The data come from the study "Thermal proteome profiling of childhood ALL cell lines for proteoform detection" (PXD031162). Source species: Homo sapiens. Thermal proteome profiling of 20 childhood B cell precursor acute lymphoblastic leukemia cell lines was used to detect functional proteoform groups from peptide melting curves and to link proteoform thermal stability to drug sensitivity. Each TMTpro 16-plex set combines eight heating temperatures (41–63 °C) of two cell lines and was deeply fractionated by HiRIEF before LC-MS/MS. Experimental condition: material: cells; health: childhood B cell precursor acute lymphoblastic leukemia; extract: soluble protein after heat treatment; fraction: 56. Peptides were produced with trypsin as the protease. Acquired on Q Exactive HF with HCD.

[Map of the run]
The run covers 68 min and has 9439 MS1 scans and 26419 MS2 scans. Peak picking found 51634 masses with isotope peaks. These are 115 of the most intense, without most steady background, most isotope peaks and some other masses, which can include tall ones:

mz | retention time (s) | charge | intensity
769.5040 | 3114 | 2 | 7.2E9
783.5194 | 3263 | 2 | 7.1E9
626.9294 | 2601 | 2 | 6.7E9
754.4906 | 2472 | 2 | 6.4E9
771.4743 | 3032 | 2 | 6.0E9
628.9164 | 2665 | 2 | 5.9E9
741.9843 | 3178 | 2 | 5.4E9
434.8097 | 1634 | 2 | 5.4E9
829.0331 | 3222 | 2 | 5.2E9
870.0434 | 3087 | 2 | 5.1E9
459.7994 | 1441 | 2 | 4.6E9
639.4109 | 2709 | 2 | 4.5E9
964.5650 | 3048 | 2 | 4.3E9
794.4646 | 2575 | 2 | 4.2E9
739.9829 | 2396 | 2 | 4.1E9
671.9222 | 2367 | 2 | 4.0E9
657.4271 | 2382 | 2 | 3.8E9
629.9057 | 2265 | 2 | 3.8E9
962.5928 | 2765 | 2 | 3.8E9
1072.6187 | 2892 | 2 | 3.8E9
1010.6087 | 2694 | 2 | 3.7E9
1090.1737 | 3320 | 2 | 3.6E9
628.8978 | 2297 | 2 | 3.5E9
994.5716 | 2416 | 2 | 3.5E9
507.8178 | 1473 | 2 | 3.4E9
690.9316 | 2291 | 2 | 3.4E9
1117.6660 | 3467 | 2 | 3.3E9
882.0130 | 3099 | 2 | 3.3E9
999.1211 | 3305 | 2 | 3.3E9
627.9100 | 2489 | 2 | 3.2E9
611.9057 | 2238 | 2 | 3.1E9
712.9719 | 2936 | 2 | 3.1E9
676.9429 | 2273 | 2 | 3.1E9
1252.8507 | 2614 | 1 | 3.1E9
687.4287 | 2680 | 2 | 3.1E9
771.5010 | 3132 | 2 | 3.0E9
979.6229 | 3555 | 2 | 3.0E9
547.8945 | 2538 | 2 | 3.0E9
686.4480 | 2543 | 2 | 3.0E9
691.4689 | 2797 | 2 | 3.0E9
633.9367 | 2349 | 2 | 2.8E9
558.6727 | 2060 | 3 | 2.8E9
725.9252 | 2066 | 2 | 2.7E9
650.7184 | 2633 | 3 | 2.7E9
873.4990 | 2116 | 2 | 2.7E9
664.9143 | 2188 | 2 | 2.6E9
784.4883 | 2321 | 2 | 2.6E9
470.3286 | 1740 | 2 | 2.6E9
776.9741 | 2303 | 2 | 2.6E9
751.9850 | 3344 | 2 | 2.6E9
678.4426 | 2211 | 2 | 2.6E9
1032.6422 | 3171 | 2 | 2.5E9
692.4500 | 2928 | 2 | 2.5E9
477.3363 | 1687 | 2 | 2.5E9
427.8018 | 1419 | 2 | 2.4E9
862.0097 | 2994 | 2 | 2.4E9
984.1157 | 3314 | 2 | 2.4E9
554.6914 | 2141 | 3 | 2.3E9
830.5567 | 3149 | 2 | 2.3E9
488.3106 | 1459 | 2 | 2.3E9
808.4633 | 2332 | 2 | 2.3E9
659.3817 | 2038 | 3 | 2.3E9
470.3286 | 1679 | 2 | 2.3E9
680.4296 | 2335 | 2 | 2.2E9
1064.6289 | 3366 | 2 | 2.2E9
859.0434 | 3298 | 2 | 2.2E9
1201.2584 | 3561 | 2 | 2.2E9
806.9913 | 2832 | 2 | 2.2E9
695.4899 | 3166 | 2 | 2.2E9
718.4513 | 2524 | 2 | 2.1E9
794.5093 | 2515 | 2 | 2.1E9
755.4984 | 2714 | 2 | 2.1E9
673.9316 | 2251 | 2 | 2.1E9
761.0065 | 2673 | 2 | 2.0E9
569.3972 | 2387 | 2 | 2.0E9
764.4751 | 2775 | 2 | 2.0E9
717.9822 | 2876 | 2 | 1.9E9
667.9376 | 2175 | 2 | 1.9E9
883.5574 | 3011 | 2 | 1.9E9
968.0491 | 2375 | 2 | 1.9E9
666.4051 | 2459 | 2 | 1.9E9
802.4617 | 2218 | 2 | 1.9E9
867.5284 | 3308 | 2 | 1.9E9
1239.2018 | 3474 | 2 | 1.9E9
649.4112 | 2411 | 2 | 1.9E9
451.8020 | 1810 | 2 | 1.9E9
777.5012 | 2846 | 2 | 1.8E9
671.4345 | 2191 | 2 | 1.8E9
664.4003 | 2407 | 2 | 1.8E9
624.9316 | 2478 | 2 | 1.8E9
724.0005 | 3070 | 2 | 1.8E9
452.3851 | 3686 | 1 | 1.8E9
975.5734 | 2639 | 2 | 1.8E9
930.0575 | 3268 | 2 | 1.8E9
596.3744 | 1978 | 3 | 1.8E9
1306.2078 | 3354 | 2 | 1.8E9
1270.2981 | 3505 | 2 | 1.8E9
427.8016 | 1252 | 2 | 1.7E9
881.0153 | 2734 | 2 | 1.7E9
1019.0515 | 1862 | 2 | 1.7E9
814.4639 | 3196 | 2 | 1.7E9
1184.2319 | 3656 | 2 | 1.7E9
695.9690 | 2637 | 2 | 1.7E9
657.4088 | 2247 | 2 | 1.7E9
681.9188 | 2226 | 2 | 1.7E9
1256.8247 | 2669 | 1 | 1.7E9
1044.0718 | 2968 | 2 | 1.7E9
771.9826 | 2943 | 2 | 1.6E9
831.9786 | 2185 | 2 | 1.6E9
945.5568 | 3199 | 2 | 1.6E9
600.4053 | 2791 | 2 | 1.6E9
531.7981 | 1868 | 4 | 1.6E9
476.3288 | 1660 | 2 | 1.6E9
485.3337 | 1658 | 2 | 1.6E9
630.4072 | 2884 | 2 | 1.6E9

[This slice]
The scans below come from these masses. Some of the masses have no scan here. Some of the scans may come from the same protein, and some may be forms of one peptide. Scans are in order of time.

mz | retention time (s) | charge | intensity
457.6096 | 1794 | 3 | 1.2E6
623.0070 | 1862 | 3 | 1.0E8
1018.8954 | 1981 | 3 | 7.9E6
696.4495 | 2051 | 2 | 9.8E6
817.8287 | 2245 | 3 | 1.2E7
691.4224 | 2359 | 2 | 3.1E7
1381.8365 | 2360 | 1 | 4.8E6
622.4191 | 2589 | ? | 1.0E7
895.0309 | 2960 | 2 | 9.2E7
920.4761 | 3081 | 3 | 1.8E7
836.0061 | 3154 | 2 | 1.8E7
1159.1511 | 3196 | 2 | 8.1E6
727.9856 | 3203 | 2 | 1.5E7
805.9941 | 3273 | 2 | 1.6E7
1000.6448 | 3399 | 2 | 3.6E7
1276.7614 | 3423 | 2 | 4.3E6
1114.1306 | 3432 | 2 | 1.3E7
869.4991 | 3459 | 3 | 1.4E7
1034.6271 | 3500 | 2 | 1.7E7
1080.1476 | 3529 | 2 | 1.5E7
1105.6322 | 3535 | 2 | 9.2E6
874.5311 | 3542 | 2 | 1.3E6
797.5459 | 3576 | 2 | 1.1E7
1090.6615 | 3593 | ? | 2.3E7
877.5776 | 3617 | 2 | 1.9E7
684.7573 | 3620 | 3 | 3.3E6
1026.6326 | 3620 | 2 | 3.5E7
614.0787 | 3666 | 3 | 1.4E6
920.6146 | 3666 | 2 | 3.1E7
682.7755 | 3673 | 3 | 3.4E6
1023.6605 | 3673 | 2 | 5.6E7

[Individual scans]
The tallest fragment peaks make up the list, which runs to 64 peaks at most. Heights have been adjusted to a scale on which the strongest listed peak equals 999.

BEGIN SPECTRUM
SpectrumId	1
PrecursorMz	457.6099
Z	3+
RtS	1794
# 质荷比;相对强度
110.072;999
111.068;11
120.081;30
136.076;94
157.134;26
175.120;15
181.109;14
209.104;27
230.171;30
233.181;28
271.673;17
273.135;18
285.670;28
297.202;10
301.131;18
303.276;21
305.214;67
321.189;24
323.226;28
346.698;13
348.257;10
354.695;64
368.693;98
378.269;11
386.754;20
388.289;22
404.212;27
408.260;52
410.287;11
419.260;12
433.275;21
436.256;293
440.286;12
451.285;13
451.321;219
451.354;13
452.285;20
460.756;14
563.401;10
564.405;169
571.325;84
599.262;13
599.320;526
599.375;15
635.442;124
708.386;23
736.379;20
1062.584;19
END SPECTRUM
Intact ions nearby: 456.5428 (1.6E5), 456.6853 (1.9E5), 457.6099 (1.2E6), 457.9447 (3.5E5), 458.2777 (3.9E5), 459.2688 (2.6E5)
Identified fragments: 305.214 -> cleaved tag, 433.275 -> y5++, 451.321 -> y1, 564.405 -> y2, 635.442 -> y3, 708.386 -> a4, 736.379 -> b4
Interpretation: (tmtpro)-SNSE(me)ALK(tmtpro) (prob. 0.85)
From: Misshapen-like kinase 1 (MINK1, Q8N4C8)

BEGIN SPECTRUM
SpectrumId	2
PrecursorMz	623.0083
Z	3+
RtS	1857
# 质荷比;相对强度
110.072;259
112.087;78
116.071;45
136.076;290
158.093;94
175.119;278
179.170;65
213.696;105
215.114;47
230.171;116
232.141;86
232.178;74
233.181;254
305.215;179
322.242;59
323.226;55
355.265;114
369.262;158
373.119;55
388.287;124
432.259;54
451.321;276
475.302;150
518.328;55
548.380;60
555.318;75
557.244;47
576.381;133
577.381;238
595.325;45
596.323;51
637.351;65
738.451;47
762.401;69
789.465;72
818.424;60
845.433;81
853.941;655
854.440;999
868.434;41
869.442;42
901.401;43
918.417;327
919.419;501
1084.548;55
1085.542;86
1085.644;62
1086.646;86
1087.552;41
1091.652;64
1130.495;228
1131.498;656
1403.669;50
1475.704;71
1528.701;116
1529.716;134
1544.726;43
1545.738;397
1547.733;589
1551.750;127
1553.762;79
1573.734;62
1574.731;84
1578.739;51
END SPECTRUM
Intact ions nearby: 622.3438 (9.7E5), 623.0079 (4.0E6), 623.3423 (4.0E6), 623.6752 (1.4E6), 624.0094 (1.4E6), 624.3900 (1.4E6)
Identified fragments: 112.087 -> immonium R-NH3, 136.076 -> immonium Y, 158.093 -> y1-NH3, 175.119 -> y1, 215.114 -> y2-NH3, 232.141 -> y2, 305.215 -> cleaved tag, 369.262 -> b1++, 373.119 -> internal PDC(cam), 432.259 -> y4, 475.302 -> b3++, 555.318 -> b4++, 557.244 -> y9-NH3++, 595.325 -> y5, 918.417 -> y7, 1130.495 -> y9
Interpretation: (tmtpro)-K(tmtpro)PDC(cam)YYSIGR (prob. 0.99)
From: Carboxypeptidase M (CPM, P14384)

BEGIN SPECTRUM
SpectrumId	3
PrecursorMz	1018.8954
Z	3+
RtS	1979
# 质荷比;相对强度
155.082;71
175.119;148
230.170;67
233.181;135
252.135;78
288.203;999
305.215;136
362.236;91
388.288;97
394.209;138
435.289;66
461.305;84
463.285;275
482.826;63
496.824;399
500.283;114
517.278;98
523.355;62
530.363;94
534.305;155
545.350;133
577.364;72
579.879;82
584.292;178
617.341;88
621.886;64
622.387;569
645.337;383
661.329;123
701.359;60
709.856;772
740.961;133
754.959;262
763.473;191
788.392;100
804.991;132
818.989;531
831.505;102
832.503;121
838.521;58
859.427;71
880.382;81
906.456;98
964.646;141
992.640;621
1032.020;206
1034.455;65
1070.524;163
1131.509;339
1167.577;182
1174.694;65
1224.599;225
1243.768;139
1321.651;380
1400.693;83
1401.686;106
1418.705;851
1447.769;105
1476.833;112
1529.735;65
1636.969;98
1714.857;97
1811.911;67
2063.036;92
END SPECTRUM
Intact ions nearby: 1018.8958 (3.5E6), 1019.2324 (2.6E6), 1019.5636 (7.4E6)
Identified fragments: 155.082 -> internal PG, 175.119 -> y1, 252.135 -> internal PPG, 288.203 -> y2, 305.215 -> cleaved tag, 362.236 -> b1, 394.209 -> internal PPAQ, 435.289 -> a2, 463.285 -> b2, 496.824 -> b4++, 500.283 -> y4, 517.278 -> internal PPGPPA, 530.363 -> internal PK(tmtpro), 545.350 -> b5++, 584.292 -> y11++, 622.387 -> b7++, 661.329 -> y13++, 701.359 -> y6, 709.856 -> y14++, 754.959 -> b10++, 788.392 -> y7, 818.989 -> b11++, 859.427 -> y8, 906.456 -> y18++, 964.646 -> a4, 992.640 -> b4, 1032.020 -> y21++, 1070.524 -> y10, 1167.577 -> y11, 1224.599 -> y12, 1243.768 -> b7, 1321.651 -> y13, 1400.693 -> y14-H2O, 1401.686 -> y14-NH3, 1418.705 -> y14, 1529.735 -> y15-NH3, 1636.969 -> b11, 1714.857 -> y17, 1811.911 -> y18, 2063.036 -> y21
Interpretation: (tmtpro)-GTPK(tmtpro)PPGPPAQPPGPPNASSNPDLR (prob. 0.99)
From: Misshapen-like kinase 1 (MINK1, Q8N4C8)

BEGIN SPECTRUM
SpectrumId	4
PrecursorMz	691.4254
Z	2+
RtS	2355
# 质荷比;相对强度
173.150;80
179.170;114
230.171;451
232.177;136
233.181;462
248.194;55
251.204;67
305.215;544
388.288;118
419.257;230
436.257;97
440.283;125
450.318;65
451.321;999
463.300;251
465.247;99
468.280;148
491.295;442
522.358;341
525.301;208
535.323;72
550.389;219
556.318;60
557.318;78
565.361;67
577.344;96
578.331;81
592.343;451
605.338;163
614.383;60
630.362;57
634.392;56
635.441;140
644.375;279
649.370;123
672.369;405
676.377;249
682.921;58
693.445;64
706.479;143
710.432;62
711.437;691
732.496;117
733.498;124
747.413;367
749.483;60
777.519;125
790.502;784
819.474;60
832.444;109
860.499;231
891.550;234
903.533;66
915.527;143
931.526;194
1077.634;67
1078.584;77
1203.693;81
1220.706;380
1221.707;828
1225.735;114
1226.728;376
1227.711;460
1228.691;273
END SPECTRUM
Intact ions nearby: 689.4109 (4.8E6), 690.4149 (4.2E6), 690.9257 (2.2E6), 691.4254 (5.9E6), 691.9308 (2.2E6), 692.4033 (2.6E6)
Identified fragments: 305.215 -> cleaved tag, 419.257 -> b1, 451.321 -> y1, 522.358 -> y2, 577.344 -> a2, 605.338 -> b2, 635.441 -> y3, 676.377 -> b3, 682.921 -> precursor-NH3++, 706.479 -> y4, 747.413 -> b4, 777.519 -> y5, 860.499 -> b5, 903.533 -> a6, 931.526 -> b6
Interpretation: (tmtpro)-NWAAIAK(tmtpro) (prob. 0.99)
From: Nuclear receptor corepressor 1 (NCOR1, O75376)

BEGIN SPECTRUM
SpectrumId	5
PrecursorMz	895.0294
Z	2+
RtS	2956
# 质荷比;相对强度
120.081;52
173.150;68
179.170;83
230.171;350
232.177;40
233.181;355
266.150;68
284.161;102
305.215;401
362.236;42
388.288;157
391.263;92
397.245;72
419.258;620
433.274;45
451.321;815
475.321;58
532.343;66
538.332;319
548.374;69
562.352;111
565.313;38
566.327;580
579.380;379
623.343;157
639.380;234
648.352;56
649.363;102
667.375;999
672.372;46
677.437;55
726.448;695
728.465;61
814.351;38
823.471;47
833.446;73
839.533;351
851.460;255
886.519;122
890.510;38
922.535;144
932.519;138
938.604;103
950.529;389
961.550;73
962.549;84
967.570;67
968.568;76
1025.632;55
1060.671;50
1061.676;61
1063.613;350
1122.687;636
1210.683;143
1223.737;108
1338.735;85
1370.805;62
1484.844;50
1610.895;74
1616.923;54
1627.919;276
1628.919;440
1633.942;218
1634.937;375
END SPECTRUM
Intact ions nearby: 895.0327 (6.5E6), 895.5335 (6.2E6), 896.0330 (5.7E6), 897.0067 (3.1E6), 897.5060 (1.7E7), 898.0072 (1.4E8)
Identified fragments: 120.081 -> immonium F, 266.150 -> internal PSV-H2O, 284.161 -> internal PSV, 305.215 -> cleaved tag, 391.263 -> a1, 397.245 -> internal PSVI, 419.258 -> b1, 451.321 -> y1, 538.332 -> a2, 562.352 -> y2-NH3, 566.327 -> b2, 579.380 -> y2, 639.380 -> a3, 649.363 -> b3-H2O, 667.375 -> b3, 672.372 -> internal PSVIFQ, 726.448 -> y3, 833.446 -> b5-H2O, 839.533 -> y4, 851.460 -> b5, 886.519 -> precursor-NH3++, 922.535 -> a6, 932.519 -> b6-H2O, 938.604 -> y5, 950.529 -> b6, 1025.632 -> y6, 1063.613 -> b7, 1122.687 -> y7, 1210.683 -> b8, 1223.737 -> y8, 1338.735 -> b9, 1370.805 -> y9
Interpretation: (tmtpro)-NFTPSVIFQK(tmtpro) (prob. 0.99)
From: AP-3 complex subunit beta-1 (AP3B1, O00203)

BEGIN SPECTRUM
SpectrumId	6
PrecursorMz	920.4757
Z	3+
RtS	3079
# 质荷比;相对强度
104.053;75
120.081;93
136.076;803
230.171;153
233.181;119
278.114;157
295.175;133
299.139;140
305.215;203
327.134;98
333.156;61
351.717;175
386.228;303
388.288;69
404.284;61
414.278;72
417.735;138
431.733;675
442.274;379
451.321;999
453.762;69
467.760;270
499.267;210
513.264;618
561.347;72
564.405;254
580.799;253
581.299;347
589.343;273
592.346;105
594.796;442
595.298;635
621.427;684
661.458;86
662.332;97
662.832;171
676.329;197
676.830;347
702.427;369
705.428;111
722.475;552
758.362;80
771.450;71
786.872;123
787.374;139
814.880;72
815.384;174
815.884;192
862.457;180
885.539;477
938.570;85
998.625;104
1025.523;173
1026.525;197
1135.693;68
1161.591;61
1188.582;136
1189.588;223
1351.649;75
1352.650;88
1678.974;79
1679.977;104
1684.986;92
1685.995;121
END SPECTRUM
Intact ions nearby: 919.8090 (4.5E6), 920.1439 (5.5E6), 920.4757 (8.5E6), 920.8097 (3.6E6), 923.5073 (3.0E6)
Identified fragments: 104.053 -> immonium M, 120.081 -> immonium F, 136.076 -> immonium Y, 278.114 -> internal YGG, 295.175 -> b2++, 299.139 -> internal YY-CO, 305.215 -> cleaved tag, 327.134 -> internal YY, 351.717 -> b3++, 414.278 -> a1, 431.733 -> b4++, 442.274 -> b1, 451.321 -> y1, 513.264 -> b5++, 561.347 -> a2, 564.405 -> y2, 589.343 -> b2, 594.796 -> b6++, 595.298 -> b6++ isotope, 621.427 -> y3, 676.329 -> b7++, 676.830 -> b7++ isotope, 702.427 -> b3, 722.475 -> y4, 814.880 -> b10++, 815.384 -> b10++ isotope, 815.884 -> b10++ 2nd isotope, 862.457 -> b4, 885.539 -> y5, 998.625 -> y6, 1025.523 -> b5, 1026.525 -> b5 isotope, 1188.582 -> b6, 1189.588 -> b6 isotope, 1351.649 -> b7, 1352.650 -> b7 isotope
Interpretation: (tmtpro)-HFLC(cam)YYYYGGMIYTGLK(tmtpro) picked at isotope +2 (prob. 0.99)
From: COP9 signalosome complex subunit 3 (COPS3, Q9UNS2)

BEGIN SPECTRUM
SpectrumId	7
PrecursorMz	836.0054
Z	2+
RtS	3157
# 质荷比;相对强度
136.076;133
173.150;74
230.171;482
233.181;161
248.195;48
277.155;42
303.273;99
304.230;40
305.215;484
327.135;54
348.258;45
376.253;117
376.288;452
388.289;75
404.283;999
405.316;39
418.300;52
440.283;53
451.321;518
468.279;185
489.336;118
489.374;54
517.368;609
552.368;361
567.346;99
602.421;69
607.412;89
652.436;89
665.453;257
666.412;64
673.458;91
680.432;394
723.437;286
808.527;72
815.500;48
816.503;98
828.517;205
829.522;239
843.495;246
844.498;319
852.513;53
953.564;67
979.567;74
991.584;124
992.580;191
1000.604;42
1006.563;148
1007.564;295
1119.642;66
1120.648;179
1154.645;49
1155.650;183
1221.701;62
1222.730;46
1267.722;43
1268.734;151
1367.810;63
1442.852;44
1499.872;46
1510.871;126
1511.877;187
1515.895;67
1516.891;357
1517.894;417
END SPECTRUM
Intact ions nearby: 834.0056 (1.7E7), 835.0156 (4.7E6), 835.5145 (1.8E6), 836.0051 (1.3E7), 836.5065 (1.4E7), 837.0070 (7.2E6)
Identified fragments: 136.076 -> immonium Y, 277.155 -> internal LY, 305.215 -> cleaved tag, 327.135 -> internal YY, 376.288 -> a1, 404.283 -> b1, 451.321 -> y1, 489.374 -> a2, 517.368 -> b2, 552.368 -> y2, 652.436 -> a3, 665.453 -> y3, 680.432 -> b3, 815.500 -> a4, 828.517 -> y4, 843.495 -> b4, 991.584 -> y5, 1006.563 -> b5, 1119.642 -> b6, 1154.645 -> y6, 1267.722 -> y7
Interpretation: (tmtpro)-VLYYYLTK(tmtpro) (prob. 0.99)
From: Nuclear receptor corepressor 1 (NCOR1, O75376) (or a close relative)

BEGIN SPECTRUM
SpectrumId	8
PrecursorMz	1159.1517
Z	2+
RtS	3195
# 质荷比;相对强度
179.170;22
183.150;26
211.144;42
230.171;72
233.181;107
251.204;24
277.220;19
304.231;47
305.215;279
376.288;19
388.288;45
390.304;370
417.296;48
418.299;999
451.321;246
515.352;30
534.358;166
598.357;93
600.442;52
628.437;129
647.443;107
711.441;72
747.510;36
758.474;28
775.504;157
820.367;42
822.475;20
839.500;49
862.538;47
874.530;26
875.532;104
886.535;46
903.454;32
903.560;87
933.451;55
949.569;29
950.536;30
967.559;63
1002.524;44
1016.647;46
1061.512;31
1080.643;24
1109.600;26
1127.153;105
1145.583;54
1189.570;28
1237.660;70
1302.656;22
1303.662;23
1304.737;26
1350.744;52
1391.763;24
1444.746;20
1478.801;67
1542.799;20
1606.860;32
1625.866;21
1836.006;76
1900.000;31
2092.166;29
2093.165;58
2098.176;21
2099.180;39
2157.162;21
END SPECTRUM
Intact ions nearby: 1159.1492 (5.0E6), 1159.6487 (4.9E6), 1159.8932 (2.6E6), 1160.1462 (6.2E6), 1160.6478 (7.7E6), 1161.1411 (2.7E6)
Identified fragments: 183.150 -> internal PL-CO, 211.144 -> internal PL, 305.215 -> cleaved tag, 390.304 -> a1, 418.299 -> b1, 451.321 -> y1, 515.352 -> b2, 534.358 -> y2-CH4SO, 598.357 -> y2, 600.442 -> a3, 628.437 -> b3, 647.443 -> y3-CH4SO, 711.441 -> y3, 747.510 -> a4, 775.504 -> b4, 822.475 -> y4-NH3, 839.500 -> y4, 862.538 -> b5, 903.560 -> y5-CH4SO, 949.569 -> b6, 950.536 -> y5-NH3, 967.559 -> y5, 1016.647 -> y6-CH4SO, 1080.643 -> y6, 1109.600 -> b7, 1127.153 -> precursor-CH4SO++, 1237.660 -> b8, 1304.737 -> y8-CH4SO, 1350.744 -> b9, 1391.763 -> y9-CH4SO, 1478.801 -> b10, 1542.799 -> y10, 1606.860 -> b11, 1625.866 -> y11-CH4SO, 1836.006 -> y13-CH4SO, 1900.000 -> y13
Interpretation: (tmtpro)-LPLFSSC(cam)QIQQLM(ox)K(tmtpro) (prob. 0.99)
From: DDB1- and CUL4-associated factor 1 (DCAF1, Q9Y4B6)

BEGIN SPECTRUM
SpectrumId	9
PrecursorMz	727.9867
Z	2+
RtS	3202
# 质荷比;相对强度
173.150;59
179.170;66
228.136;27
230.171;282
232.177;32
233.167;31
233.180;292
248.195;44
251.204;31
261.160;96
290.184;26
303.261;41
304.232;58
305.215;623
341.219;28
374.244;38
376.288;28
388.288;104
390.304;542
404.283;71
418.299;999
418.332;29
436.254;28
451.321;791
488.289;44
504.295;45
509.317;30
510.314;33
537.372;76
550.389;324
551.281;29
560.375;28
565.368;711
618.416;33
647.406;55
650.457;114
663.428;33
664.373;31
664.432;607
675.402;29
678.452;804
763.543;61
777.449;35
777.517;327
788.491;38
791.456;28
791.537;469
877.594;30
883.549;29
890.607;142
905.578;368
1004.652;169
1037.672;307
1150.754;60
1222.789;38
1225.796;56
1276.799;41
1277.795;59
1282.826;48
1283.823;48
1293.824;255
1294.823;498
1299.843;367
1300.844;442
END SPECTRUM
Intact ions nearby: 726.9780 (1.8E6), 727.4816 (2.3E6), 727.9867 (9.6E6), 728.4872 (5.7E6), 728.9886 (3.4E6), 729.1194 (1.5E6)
Identified fragments: 228.136 -> internal IN, 233.167 -> internal FL-CO, 261.160 -> internal FL, 305.215 -> cleaved tag, 341.219 -> internal LIN, 374.244 -> internal FLI, 390.304 -> a1, 418.299 -> b1, 451.321 -> y1, 488.289 -> internal FLIN, 537.372 -> a2, 550.389 -> y2, 565.368 -> b2, 647.406 -> y3-NH3, 650.457 -> a3, 664.432 -> y3, 678.452 -> b3, 763.543 -> a4, 777.517 -> y4, 791.537 -> b4, 890.607 -> y5, 905.578 -> b5, 1004.652 -> b6, 1037.672 -> y6
Interpretation: (tmtpro)-IFLINVK(tmtpro) (prob. 0.99)
From: Kinesin-1 heavy chain (KIF5B, P33176)

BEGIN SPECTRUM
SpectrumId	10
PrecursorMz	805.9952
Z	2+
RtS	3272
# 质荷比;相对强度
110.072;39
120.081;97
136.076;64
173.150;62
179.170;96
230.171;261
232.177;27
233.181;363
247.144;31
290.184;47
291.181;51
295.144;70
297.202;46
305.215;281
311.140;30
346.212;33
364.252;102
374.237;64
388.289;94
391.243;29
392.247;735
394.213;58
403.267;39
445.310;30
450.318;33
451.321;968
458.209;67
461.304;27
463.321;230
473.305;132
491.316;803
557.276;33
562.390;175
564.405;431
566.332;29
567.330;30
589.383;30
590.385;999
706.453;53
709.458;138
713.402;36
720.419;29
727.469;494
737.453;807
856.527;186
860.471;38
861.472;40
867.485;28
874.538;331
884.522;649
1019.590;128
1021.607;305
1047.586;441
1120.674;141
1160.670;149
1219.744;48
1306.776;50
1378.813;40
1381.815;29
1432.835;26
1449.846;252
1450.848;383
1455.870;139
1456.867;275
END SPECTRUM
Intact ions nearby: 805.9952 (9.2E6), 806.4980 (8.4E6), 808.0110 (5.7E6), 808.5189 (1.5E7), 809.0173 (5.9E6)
Identified fragments: 120.081 -> immonium F, 136.076 -> immonium Y, 247.144 -> internal VF, 295.144 -> internal FF, 305.215 -> cleaved tag, 311.140 -> internal FY, 346.212 -> internal VVF, 364.252 -> a1, 392.247 -> b1, 394.213 -> internal VFF, 451.321 -> y1, 458.209 -> internal FFY, 463.321 -> a2, 473.305 -> b2-H2O, 491.316 -> b2, 557.276 -> internal VFFY, 562.390 -> a3, 564.405 -> y2, 590.385 -> b3, 709.458 -> y3-H2O, 727.469 -> y3, 737.453 -> b4, 856.527 -> y4-H2O, 874.538 -> y4, 884.522 -> b5, 1019.590 -> a6, 1021.607 -> y5, 1047.586 -> b6, 1120.674 -> y6, 1160.670 -> b7, 1219.744 -> y7
Interpretation: (tmtpro)-SVVFFYIK(tmtpro) (prob. 0.99)
From: E3 ubiquitin-protein ligase RNF123 (RNF123, Q5XPI4)

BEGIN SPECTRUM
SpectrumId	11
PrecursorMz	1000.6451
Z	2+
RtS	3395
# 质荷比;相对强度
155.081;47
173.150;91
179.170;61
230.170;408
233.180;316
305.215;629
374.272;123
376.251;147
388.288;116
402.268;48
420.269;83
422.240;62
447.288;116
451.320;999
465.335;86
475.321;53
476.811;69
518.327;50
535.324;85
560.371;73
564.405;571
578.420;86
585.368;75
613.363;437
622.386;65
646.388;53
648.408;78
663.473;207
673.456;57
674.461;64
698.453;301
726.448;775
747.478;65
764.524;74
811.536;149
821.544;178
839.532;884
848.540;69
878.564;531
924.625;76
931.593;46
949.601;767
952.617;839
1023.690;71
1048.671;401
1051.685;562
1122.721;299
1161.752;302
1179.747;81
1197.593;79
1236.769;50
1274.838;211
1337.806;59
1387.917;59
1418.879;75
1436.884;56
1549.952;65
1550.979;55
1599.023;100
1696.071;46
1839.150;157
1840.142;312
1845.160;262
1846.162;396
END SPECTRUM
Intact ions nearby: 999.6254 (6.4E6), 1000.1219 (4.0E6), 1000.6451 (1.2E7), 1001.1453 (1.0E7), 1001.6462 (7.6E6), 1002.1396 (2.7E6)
Identified fragments: 305.215 -> cleaved tag, 374.272 -> a1, 402.268 -> b1, 451.320 -> y1, 564.405 -> y2, 585.368 -> a3, 613.363 -> b3, 663.473 -> y3, 698.453 -> a4, 726.448 -> b4, 764.524 -> y4, 811.536 -> a5, 821.544 -> y5, 839.532 -> b5, 878.564 -> y6, 924.625 -> a6, 931.593 -> y7-H2O, 949.601 -> y7, 952.617 -> b6, 1023.690 -> a7, 1048.671 -> y8, 1051.685 -> b7, 1122.721 -> b8, 1161.752 -> y9, 1179.747 -> b9, 1236.769 -> b10, 1274.838 -> y10, 1337.806 -> b11, 1387.917 -> y11, 1418.879 -> b12-H2O, 1436.884 -> b12, 1599.023 -> y13
Interpretation: (tmtpro)-PPNLLLVAGGTVLK(tmtpro) (prob. 0.99)
From: Mitogen-activated protein kinase kinase kinase 7 (MAP3K7, O43318)

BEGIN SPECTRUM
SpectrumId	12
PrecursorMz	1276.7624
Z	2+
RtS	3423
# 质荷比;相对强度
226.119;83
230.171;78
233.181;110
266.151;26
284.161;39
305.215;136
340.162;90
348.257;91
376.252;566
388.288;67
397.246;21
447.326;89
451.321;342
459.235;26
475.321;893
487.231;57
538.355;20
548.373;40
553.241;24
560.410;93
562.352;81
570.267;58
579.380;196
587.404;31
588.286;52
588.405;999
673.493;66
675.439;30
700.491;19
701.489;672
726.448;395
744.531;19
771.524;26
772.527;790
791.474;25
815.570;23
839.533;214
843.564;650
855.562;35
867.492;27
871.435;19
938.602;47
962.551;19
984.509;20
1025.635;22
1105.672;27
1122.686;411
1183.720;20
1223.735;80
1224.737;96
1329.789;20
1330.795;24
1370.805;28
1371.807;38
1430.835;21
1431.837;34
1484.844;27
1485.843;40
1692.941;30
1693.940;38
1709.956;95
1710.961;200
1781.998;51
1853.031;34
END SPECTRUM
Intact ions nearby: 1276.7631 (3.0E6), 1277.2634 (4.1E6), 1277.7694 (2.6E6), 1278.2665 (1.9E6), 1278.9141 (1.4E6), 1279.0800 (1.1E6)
Against scan 5, the neutral mass is about 763.47 Da heavier. The peaks in common include that scan's y2, y3, y4, y5, y6, y7, y8 and y9. Shifted by that mass: that scan's b2 to 1329.789 (b10 here), b3 to 1430.835 (b11 here).
Identified fragments: 226.119 -> internal PQ, 266.151 -> internal PSV-H2O, 284.161 -> internal PSV, 305.215 -> cleaved tag, 340.162 -> internal PQN, 348.257 -> a1, 376.252 -> b1, 397.246 -> internal PSVI, 447.326 -> a2, 451.321 -> y1, 475.321 -> b2, 487.231 -> internal PQNF, 560.410 -> a3, 562.352 -> y2-NH3, 579.380 -> y2, 588.405 -> b3, 673.493 -> a4, 701.489 -> b4, 726.448 -> y3, 744.531 -> a5, 772.527 -> b5, 815.570 -> a6, 839.533 -> y4, 843.564 -> b6, 938.602 -> y5, 1025.635 -> y6, 1122.686 -> y7, 1223.735 -> y8, 1224.737 -> y8 isotope, 1329.789 -> b10, 1330.795 -> b10 isotope, 1370.805 -> y9, 1371.807 -> y9 isotope, 1430.835 -> b11, 1431.837 -> b11 isotope, 1484.844 -> y10, 1485.843 -> y10 isotope, 1692.941 -> y12-NH3, 1693.940 -> y12-NH3 isotope, 1709.956 -> y12
Interpretation: (tmtpro)-AVIIAAPQNFTPSVIFQK(tmtpro) (prob. 0.99)
From: AP-3 complex subunit beta-1 (AP3B1, O00203)

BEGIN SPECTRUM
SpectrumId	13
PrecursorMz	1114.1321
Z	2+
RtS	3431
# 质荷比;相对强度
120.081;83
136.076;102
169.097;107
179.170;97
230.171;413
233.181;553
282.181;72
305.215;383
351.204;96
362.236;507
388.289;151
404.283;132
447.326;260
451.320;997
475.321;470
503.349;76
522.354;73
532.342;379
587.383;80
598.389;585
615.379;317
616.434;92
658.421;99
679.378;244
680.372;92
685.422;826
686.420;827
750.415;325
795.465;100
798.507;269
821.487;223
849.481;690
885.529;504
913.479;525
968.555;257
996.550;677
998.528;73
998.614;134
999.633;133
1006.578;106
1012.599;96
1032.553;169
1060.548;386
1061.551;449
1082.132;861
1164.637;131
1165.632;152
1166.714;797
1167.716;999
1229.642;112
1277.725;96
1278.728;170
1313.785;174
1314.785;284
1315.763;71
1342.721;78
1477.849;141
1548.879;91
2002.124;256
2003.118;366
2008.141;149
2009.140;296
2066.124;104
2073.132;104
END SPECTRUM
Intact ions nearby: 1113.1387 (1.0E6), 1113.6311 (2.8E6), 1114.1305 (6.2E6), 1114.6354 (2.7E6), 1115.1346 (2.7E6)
Identified fragments: 120.081 -> immonium F, 136.076 -> immonium Y, 169.097 -> internal PA, 282.181 -> internal PAI, 305.215 -> cleaved tag, 362.236 -> b1, 447.326 -> a2, 451.320 -> y1, 475.321 -> b2, 532.342 -> b3, 598.389 -> y2, 615.379 -> b4-CH4SO, 679.378 -> b4, 685.422 -> y3, 686.420 -> b5-CH4SO, 750.415 -> b5, 798.507 -> y4, 849.481 -> b6-CH4SO, 913.479 -> b6, 996.550 -> b7-CH4SO, 998.614 -> y6, 1032.553 -> a7, 1060.548 -> b7, 1061.551 -> b7 isotope, 1164.637 -> b9-CH4SO, 1165.632 -> b9-CH4SO isotope, 1166.714 -> y8, 1167.716 -> y8 isotope, 1277.725 -> b10-CH4SO, 1278.728 -> b10-CH4SO isotope, 1313.785 -> y9, 1314.785 -> y9 isotope, 1477.849 -> b12-CH4SO
Interpretation: (tmtpro)-GLGM(ox)AYFPAISLSFK(tmtpro) picked at isotope +1 (prob. 0.99)
From: E3 ubiquitin-protein ligase RNF123 (RNF123, Q5XPI4)

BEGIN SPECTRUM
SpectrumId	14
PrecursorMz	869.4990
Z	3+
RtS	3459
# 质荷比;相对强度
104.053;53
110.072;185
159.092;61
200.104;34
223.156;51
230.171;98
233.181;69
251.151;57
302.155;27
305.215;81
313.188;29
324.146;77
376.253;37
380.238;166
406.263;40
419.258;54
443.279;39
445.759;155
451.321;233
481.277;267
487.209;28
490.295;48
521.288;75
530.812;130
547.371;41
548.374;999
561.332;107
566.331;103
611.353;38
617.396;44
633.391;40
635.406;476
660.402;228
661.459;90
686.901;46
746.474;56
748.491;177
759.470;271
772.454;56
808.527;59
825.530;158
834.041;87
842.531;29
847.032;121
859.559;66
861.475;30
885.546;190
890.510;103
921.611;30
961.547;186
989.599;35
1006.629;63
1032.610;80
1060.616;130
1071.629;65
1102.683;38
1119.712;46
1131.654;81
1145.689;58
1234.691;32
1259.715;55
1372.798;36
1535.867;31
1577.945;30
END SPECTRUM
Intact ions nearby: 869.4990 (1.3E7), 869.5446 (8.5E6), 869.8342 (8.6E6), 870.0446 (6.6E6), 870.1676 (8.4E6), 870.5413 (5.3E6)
Identified fragments: 104.053 -> immonium M, 110.072 -> immonium H, 159.092 -> immonium W, 200.104 -> internal AQ, 223.156 -> internal HI-CO, 251.151 -> internal HI, 302.155 -> internal VMA, 305.215 -> cleaved tag, 313.188 -> internal AQL, 324.146 -> internal WH, 419.258 -> b1, 443.279 -> y5++, 451.321 -> y1, 487.209 -> internal YWH, 490.295 -> b2, 548.374 -> y2, 561.332 -> b3, 617.396 -> y3-H2O, 635.406 -> y3, 660.402 -> b4, 748.491 -> y4, 759.470 -> b5, 885.546 -> y5, 890.510 -> b6, 961.547 -> b7, 1060.616 -> b8, 1071.629 -> y6, 1131.654 -> b9, 1234.691 -> y7, 1259.715 -> b10, 1372.798 -> b11, 1535.867 -> b12
Interpretation: (tmtpro)-NAAVVMAVAQLYWHISPK(tmtpro) (prob. 0.99)
From: AP-3 complex subunit beta-1 (AP3B1, O00203)

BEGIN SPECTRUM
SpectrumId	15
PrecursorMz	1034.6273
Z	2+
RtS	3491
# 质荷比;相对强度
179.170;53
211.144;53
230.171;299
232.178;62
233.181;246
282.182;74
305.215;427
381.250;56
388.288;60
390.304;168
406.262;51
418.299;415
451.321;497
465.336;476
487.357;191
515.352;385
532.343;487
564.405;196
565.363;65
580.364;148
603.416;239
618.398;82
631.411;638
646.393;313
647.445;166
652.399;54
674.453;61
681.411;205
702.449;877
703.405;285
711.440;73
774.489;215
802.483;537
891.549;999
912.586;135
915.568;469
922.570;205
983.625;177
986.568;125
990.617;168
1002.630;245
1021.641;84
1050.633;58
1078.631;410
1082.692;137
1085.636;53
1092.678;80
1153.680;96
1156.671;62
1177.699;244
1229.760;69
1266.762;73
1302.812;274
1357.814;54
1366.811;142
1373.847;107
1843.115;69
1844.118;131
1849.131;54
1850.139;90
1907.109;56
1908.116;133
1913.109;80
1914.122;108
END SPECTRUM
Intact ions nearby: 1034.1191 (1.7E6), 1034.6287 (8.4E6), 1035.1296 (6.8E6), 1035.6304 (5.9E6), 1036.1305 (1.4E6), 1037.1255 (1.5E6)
Identified fragments: 282.182 -> internal APL, 305.215 -> cleaved tag, 381.250 -> internal VAPL, 390.304 -> a1, 418.299 -> b1, 451.321 -> y1, 532.343 -> b2, 564.405 -> y2, 603.416 -> a3, 631.411 -> b3, 647.445 -> y3-CH4SO, 674.453 -> a4, 702.449 -> b4, 711.440 -> y3, 912.586 -> b6, 922.570 -> y5-CH4SO, 983.625 -> b7, 986.568 -> y5, 1002.630 -> precursor-CH4SO++, 1021.641 -> y6-CH4SO, 1082.692 -> b8, 1085.636 -> y6, 1092.678 -> y7-CH4SO, 1156.671 -> y7, 1229.760 -> b9, 1302.812 -> y9-CH4SO, 1357.814 -> b10, 1366.811 -> y9, 1373.847 -> y10-CH4SO
Interpretation: (tmtpro)-LNVAPLAVFQM(ox)LK(tmtpro) (prob. 0.99)
From: Mitotic-spindle organizing protein 2A (MZT2A, Q6P582) (or a close relative)

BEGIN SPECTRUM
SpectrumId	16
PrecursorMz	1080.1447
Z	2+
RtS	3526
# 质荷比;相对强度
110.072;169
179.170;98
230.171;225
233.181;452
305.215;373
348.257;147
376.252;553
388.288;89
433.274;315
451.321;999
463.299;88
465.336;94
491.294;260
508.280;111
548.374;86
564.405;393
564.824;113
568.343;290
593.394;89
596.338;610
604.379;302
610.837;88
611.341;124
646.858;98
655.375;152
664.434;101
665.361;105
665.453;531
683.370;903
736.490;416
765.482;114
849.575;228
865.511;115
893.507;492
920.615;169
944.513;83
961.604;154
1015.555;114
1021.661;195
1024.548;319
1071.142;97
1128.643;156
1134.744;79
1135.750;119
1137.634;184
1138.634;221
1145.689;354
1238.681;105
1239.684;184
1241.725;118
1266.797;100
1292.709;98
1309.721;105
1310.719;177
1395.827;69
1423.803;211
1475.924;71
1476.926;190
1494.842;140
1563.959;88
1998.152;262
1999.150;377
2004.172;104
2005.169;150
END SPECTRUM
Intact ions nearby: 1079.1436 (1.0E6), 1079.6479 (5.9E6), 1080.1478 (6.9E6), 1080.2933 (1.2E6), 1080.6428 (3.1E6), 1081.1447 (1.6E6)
Identified fragments: 305.215 -> cleaved tag, 348.257 -> a1, 376.252 -> b1, 433.274 -> b2, 451.321 -> y1, 564.405 -> y2, 568.343 -> a3, 596.338 -> b3, 655.375 -> a4, 665.361 -> b4-H2O, 665.453 -> y3, 683.370 -> b4, 736.490 -> y4, 849.575 -> y5, 865.511 -> a6, 893.507 -> b6, 920.615 -> y6, 1021.661 -> y7, 1024.548 -> b7, 1071.142 -> precursor-NH3++, 1134.744 -> y8, 1135.750 -> y8 isotope, 1137.634 -> b8, 1138.634 -> b8 isotope, 1238.681 -> b9, 1239.684 -> b9 isotope, 1309.721 -> b10, 1310.719 -> b10 isotope, 1475.924 -> y11, 1476.926 -> y11 isotope
Interpretation: (tmtpro)-AGYSPIMLTALATLK(tmtpro) picked at isotope +1 (prob. 0.99)
From: KN motif and ankyrin repeat domain-containing protein 2 (KANK2, Q63ZY3)

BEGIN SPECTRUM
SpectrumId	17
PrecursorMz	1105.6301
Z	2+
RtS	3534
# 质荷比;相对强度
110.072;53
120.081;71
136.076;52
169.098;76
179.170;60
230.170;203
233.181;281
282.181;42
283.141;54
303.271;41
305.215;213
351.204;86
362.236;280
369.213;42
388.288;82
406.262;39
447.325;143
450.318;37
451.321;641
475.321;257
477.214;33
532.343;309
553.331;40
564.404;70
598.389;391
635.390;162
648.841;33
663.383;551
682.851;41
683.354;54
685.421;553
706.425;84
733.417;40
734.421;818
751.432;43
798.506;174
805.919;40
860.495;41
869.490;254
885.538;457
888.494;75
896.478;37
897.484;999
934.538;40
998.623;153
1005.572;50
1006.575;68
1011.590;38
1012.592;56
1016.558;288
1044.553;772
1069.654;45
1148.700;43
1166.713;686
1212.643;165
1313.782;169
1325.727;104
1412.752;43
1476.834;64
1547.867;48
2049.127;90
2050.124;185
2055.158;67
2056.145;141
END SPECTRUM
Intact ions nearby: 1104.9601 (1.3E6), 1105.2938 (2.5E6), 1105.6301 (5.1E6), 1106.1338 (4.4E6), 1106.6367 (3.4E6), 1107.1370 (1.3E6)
Identified fragments: 120.081 -> immonium F, 136.076 -> immonium Y, 169.098 -> internal PA, 282.181 -> internal PAI, 305.215 -> cleaved tag, 362.236 -> b1, 369.213 -> internal PAIS, 447.325 -> a2, 451.321 -> y1, 475.321 -> b2, 532.343 -> b3, 598.389 -> y2, 635.390 -> a4, 663.383 -> b4, 685.421 -> y3, 706.425 -> a5, 734.421 -> b5, 798.506 -> y4, 869.490 -> a6, 885.538 -> y5, 897.484 -> b6, 998.623 -> y6, 1016.558 -> a7, 1044.553 -> b7, 1069.654 -> y7, 1148.700 -> y8-H2O, 1166.713 -> y8, 1212.643 -> b9, 1313.782 -> y9, 1325.727 -> b10, 1412.752 -> b11, 1476.834 -> y10
Interpretation: (tmtpro)-GLGMAYFPAISLSFK(tmtpro) (prob. 0.99)
From: E3 ubiquitin-protein ligase RNF123 (RNF123, Q5XPI4)

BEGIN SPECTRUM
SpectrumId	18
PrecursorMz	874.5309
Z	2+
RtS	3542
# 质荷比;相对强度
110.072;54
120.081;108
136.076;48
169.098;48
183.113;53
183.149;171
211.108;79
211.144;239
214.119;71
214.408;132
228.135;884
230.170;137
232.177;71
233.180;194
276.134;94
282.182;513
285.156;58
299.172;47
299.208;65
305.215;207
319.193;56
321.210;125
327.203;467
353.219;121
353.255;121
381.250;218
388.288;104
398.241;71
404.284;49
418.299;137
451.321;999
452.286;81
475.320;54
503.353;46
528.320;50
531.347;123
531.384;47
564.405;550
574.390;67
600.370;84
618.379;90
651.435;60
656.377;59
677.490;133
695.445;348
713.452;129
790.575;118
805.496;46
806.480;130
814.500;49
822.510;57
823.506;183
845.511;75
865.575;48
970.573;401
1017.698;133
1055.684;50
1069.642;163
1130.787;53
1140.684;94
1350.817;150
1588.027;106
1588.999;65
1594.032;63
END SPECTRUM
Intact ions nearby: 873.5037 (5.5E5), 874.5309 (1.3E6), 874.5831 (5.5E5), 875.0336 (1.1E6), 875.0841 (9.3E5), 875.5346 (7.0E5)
Identified fragments: 120.081 -> immonium F, 169.098 -> internal AP, 183.149 -> internal PL-CO, 211.108 -> b2-NH3, 211.144 -> internal PL, 214.119 -> internal NV, 228.135 -> b2, 276.134 -> internal FQ, 282.182 -> internal APL, 285.156 -> internal NVA, 299.208 -> a3, 305.215 -> cleaved tag, 327.203 -> b3, 353.219 -> internal APLA, 381.250 -> internal VAPL, 398.241 -> b4, 451.321 -> y1, 528.320 -> internal PLAVF, 564.405 -> y2, 656.377 -> internal PLAVFQ, 695.445 -> y3, 805.496 -> y4-H2O, 806.480 -> y4-NH3, 823.506 -> y4, 970.573 -> y5, 1069.642 -> y6, 1140.684 -> y7, 1350.817 -> y9
Interpretation: LNVAPLAVFQMLK(tmtpro) (prob. 0.99)
From: Mitotic-spindle organizing protein 2A (MZT2A, Q6P582) (or a close relative)

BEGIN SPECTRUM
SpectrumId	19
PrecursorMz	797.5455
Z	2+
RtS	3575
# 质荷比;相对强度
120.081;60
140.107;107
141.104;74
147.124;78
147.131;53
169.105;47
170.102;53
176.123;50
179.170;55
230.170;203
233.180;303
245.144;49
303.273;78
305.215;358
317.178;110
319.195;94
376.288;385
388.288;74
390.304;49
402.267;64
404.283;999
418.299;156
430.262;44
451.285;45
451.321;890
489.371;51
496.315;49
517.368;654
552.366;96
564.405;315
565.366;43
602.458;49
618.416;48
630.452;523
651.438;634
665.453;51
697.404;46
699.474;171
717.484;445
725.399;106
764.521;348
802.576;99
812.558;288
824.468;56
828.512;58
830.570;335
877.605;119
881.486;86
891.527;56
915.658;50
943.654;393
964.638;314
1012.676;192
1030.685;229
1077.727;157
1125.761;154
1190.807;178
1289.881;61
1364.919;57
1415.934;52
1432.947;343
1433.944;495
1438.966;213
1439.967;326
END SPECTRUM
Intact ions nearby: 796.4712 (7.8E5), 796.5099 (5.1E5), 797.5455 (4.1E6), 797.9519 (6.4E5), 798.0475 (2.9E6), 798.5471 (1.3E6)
Identified fragments: 305.215 -> cleaved tag, 376.288 -> a1, 404.283 -> b1, 451.321 -> y1, 489.371 -> a2, 517.368 -> b2, 564.405 -> y2, 602.458 -> a3, 630.452 -> b3, 651.438 -> y3, 699.474 -> b4-H2O, 717.484 -> b4, 764.521 -> y4, 802.576 -> a5, 812.558 -> b5-H2O, 830.570 -> b5, 877.605 -> y5, 915.658 -> a6, 943.654 -> b6, 964.638 -> y6, 1012.676 -> b7-H2O, 1030.685 -> b7, 1077.727 -> y7, 1125.761 -> b8-H2O, 1190.807 -> y8
Interpretation: (tmtpro)-VLLSLLSIK(tmtpro) (prob. 0.99)
From: DDB1- and CUL4-associated factor 1 (DCAF1, Q9Y4B6)

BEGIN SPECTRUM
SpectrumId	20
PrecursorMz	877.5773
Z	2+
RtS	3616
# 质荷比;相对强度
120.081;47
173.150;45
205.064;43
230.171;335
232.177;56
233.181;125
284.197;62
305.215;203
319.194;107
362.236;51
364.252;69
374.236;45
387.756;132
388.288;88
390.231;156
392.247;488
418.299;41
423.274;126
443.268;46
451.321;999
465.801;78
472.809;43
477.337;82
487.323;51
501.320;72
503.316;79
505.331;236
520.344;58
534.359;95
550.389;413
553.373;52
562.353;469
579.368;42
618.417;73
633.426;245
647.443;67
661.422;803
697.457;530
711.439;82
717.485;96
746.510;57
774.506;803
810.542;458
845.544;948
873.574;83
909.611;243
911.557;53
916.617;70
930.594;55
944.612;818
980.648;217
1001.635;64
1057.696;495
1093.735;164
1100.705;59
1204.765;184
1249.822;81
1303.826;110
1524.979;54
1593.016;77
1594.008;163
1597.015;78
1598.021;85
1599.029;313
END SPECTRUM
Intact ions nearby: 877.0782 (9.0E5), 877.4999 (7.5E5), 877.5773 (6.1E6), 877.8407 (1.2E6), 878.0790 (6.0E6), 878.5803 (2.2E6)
Identified fragments: 120.081 -> immonium F, 284.197 -> internal VLA, 305.215 -> cleaved tag, 364.252 -> a1, 392.247 -> b1, 451.321 -> y1, 477.337 -> a2, 487.323 -> b2-H2O, 505.331 -> b2, 534.359 -> a3, 550.389 -> y2, 562.353 -> b3, 633.426 -> a4, 661.422 -> b4, 697.457 -> y3, 746.510 -> a5, 774.506 -> b5, 810.542 -> y4, 845.544 -> b6, 909.611 -> y5, 916.617 -> a7, 944.612 -> b7, 980.648 -> y6, 1057.696 -> b8, 1093.735 -> y7, 1204.765 -> b9, 1249.822 -> y9, 1303.826 -> b10
Interpretation: (tmtpro)-SLGVLAVLFVK(tmtpro) (prob. 0.99)
From: COP9 signalosome complex subunit 3 (COPS3, Q9UNS2)

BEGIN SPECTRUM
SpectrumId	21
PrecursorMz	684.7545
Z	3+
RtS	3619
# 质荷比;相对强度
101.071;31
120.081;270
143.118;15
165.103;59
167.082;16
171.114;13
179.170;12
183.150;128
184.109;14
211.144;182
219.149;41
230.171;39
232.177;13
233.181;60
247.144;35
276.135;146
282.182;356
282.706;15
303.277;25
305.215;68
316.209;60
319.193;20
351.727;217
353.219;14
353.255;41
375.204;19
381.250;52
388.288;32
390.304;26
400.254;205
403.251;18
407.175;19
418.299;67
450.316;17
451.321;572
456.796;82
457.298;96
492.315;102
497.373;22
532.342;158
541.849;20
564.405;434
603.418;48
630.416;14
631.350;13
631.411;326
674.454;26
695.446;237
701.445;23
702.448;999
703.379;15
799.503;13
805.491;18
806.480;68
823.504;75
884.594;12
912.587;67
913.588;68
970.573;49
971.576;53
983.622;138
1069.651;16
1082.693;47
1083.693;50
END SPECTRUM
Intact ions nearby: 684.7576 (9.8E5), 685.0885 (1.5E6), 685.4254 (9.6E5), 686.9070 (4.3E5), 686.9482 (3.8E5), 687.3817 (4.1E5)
Against scan 18, this peptide measures about 304.19 Da heavier. Shared peaks include that scan's y1, y2, y3, y4, y5 and y6. Shifted by that mass: scan 18's b2 to 532.342, b3 to 631.411, b4 to 702.448.
Identified fragments: 101.071 -> immonium Q, 120.081 -> immonium F, 143.118 -> internal VA-CO, 171.114 -> internal VA, 183.150 -> internal PL-CO, 211.144 -> internal PL, 219.149 -> internal VF-CO, 247.144 -> internal VF, 276.135 -> internal FQ, 282.182 -> internal APL, 282.706 -> y2++, 305.215 -> cleaved tag, 353.219 -> internal APLA, 375.204 -> internal VFQ, 381.250 -> internal VAPL, 390.304 -> a1, 407.175 -> internal FQM, 418.299 -> b1, 451.321 -> y1, 532.342 -> b2, 564.405 -> y2, 603.418 -> a3, 631.411 -> b3, 674.454 -> a4, 695.446 -> y3, 702.448 -> b4, 799.503 -> b5, 805.491 -> y4-H2O, 806.480 -> y4-NH3, 823.504 -> y4, 884.594 -> a6, 912.587 -> b6, 913.588 -> b6 isotope, 970.573 -> y5, 971.576 -> y5 isotope, 983.622 -> b7, 1069.651 -> y6, 1082.693 -> b8, 1083.693 -> b8 isotope
Interpretation: (tmtpro)-LNVAPLAVFQMLK(tmtpro) (prob. 0.99)
From: Mitotic-spindle organizing protein 2A (MZT2A, Q6P582) (or a close relative)

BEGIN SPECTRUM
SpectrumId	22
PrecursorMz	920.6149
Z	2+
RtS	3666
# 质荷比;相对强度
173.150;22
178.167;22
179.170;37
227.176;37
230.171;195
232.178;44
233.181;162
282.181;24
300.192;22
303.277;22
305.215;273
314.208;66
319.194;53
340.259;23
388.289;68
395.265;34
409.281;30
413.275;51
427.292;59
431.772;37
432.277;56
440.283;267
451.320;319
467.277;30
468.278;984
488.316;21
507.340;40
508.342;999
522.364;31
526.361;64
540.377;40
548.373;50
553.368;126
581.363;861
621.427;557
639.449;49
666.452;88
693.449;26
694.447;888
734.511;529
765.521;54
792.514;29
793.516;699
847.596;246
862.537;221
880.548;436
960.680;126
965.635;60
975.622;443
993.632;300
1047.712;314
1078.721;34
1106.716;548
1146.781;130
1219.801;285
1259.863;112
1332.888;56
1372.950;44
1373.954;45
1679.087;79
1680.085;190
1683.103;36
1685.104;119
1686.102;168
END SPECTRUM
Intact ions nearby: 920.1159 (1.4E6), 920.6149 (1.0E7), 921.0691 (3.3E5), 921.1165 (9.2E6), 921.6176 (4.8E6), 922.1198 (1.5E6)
Identified fragments: 227.176 -> internal IL, 282.181 -> internal LVS-H2O, 300.192 -> internal LVS, 305.215 -> cleaved tag, 314.208 -> internal SLI, 340.259 -> internal LIL, 413.275 -> internal ILVS, 427.292 -> internal SLIL, 440.283 -> a1, 451.320 -> y1, 468.278 -> b1, 508.342 -> y2, 553.368 -> a2, 581.363 -> b2, 621.427 -> y3, 666.452 -> a3, 694.447 -> b3, 734.511 -> y4, 765.521 -> a4, 793.516 -> b4, 847.596 -> y5, 862.537 -> b5-H2O, 880.548 -> b5, 960.680 -> y6, 965.635 -> a6, 975.622 -> b6-H2O, 993.632 -> b6, 1047.712 -> y7, 1078.721 -> a7, 1106.716 -> b7, 1146.781 -> y8, 1219.801 -> b8, 1259.863 -> y9, 1332.888 -> b9, 1372.950 -> y10, 1373.954 -> y10 isotope
Interpretation: (tmtpro)-YILVSLILLGK(tmtpro) (prob. 0.99)
From: COP9 signalosome complex subunit 3 (COPS3, Q9UNS2)

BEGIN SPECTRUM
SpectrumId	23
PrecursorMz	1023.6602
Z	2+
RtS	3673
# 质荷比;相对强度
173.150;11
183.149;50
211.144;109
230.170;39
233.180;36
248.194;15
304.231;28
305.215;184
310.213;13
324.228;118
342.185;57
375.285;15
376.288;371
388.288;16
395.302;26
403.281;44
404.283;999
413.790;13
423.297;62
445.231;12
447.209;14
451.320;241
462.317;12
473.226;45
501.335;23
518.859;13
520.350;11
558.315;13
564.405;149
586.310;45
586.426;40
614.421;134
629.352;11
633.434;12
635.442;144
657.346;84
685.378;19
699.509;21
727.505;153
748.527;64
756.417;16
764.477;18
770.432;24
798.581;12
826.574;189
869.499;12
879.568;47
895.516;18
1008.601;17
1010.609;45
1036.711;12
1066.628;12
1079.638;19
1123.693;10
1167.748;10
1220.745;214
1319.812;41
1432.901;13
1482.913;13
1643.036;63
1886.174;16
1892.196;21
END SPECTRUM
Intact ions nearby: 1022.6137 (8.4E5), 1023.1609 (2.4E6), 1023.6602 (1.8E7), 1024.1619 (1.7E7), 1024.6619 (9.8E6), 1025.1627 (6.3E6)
Identified fragments: 183.149 -> internal PI-CO, 211.144 -> internal PI, 305.215 -> cleaved tag, 310.213 -> internal IVP, 324.228 -> internal PII, 342.185 -> internal PIM, 376.288 -> a1, 404.283 -> b1, 423.297 -> internal PIIV, 447.209 -> internal MMLA, 451.320 -> y1, 473.226 -> internal PIMM, 501.335 -> b2, 520.350 -> internal PIIVP, 564.405 -> y2, 586.310 -> internal PIMML, 586.426 -> a3, 614.421 -> b3, 633.434 -> internal PIIVPI, 635.442 -> y3, 657.346 -> internal PIMMLA, 699.509 -> a4, 727.505 -> b4, 748.527 -> y4, 798.581 -> a5, 826.574 -> b5, 879.568 -> y5, 1010.609 -> y6, 1036.711 -> b7, 1123.693 -> y7, 1167.748 -> b8, 1220.745 -> y8, 1319.812 -> y9, 1432.901 -> y10, 1482.913 -> b11, 1643.036 -> y12
Interpretation: (tmtpro)-VPIIVPIMMLAIK(tmtpro) (prob. 0.99)
From: AP-3 complex subunit beta-1 (AP3B1, O00203) (or a close relative)

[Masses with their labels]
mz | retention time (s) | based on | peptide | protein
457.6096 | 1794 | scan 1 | (tmtpro)-SNSE(me)ALK(tmtpro) | MINK1
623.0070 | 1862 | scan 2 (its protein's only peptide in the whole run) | (tmtpro)-K(tmtpro)PDC(cam)YYSIGR | CPM (rests on one peptide)
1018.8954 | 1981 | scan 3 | (tmtpro)-GTPK(tmtpro)PPGPPAQPPGPPNASSNPDLR | MINK1
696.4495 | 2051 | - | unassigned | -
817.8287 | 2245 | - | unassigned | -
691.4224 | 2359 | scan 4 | (tmtpro)-NWAAIAK(tmtpro) | NCOR1
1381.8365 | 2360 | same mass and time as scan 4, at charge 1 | (tmtpro)-NWAAIAK(tmtpro) | NCOR1
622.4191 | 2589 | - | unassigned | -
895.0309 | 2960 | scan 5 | (tmtpro)-NFTPSVIFQK(tmtpro) | AP3B1
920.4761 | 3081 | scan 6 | (tmtpro)-HFLC(cam)YYYYGGMIYTGLK(tmtpro) picked at isotope +2 | COPS3
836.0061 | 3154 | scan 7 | (tmtpro)-VLYYYLTK(tmtpro) | NCOR1 (or a close relative)
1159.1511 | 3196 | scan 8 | (tmtpro)-LPLFSSC(cam)QIQQLM(ox)K(tmtpro) | DCAF1
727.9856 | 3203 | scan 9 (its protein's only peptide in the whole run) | (tmtpro)-IFLINVK(tmtpro) | KIF5B (rests on one peptide)
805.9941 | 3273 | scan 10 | (tmtpro)-SVVFFYIK(tmtpro) | RNF123
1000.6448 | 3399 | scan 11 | (tmtpro)-PPNLLLVAGGTVLK(tmtpro) | MAP3K7
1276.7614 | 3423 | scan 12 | (tmtpro)-AVIIAAPQNFTPSVIFQK(tmtpro) | AP3B1
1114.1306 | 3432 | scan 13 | (tmtpro)-GLGM(ox)AYFPAISLSFK(tmtpro) picked at isotope +1 | RNF123
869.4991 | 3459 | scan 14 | (tmtpro)-NAAVVMAVAQLYWHISPK(tmtpro) | AP3B1
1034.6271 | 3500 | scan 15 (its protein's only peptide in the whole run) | (tmtpro)-LNVAPLAVFQM(ox)LK(tmtpro) | MZT2A (or a close relative) (rests on one peptide)
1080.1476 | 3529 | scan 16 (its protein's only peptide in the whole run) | (tmtpro)-AGYSPIMLTALATLK(tmtpro) picked at isotope +1 | KANK2 (rests on one peptide)
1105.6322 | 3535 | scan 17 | (tmtpro)-GLGMAYFPAISLSFK(tmtpro) | RNF123
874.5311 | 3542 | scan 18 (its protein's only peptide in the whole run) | LNVAPLAVFQMLK(tmtpro) | MZT2A (or a close relative) (rests on one peptide)
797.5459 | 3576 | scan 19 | (tmtpro)-VLLSLLSIK(tmtpro) | DCAF1
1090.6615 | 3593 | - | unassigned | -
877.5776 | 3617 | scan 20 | (tmtpro)-SLGVLAVLFVK(tmtpro) | COPS3
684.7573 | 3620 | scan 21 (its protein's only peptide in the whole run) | (tmtpro)-LNVAPLAVFQMLK(tmtpro) | MZT2A (or a close relative) (rests on one peptide)
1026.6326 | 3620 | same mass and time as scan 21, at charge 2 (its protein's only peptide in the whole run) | (tmtpro)-LNVAPLAVFQMLK(tmtpro) | MZT2A (or a close relative) (rests on one peptide)
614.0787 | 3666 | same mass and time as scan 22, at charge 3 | (tmtpro)-YILVSLILLGK(tmtpro) | COPS3
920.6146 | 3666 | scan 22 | (tmtpro)-YILVSLILLGK(tmtpro) | COPS3
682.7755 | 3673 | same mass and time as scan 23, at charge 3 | (tmtpro)-VPIIVPIMMLAIK(tmtpro) | AP3B1 (or a close relative)
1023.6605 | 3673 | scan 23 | (tmtpro)-VPIIVPIMMLAIK(tmtpro) | AP3B1 (or a close relative)

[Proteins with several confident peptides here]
- Scans 1 and 3: 2 peptides of Misshapen-like kinase 1 (MINK1, Q8N4C8). These scans cover residues 364-370 and 714-738 of its 1332 residues.
- Scans 4 and 7: 2 peptides of Nuclear receptor corepressor 1 (NCOR1, O75376). These scans cover residues 475-482 and 646-652 of its 2440 residues. 1 of the peptides could also come from a close relative.
- Scans 5, 12, 14 and 23: 4 peptides of AP-3 complex subunit beta-1 (AP3B1, O00203). These scans cover residues 144-156, 312-329 and 1008-1025 of its 1094 residues. 1 of the peptides could also come from a close relative.
- Scans 6, 20 and 22: 3 peptides of COP9 signalosome complex subunit 3 (COPS3, Q9UNS2). These scans cover residues 55-65, 180-196 and 227-237 of its 423 residues.
- Scans 8 and 19: 2 peptides of DDB1- and CUL4-associated factor 1 (DCAF1, Q9Y4B6). These scans cover residues 737-745 and 778-791 of its 1507 residues.
- Scans 10, 13 and 17: 2 peptides of E3 ubiquitin-protein ligase RNF123 (RNF123, Q5XPI4). These scans cover residues 228-242 and 432-439 of its 1314 residues.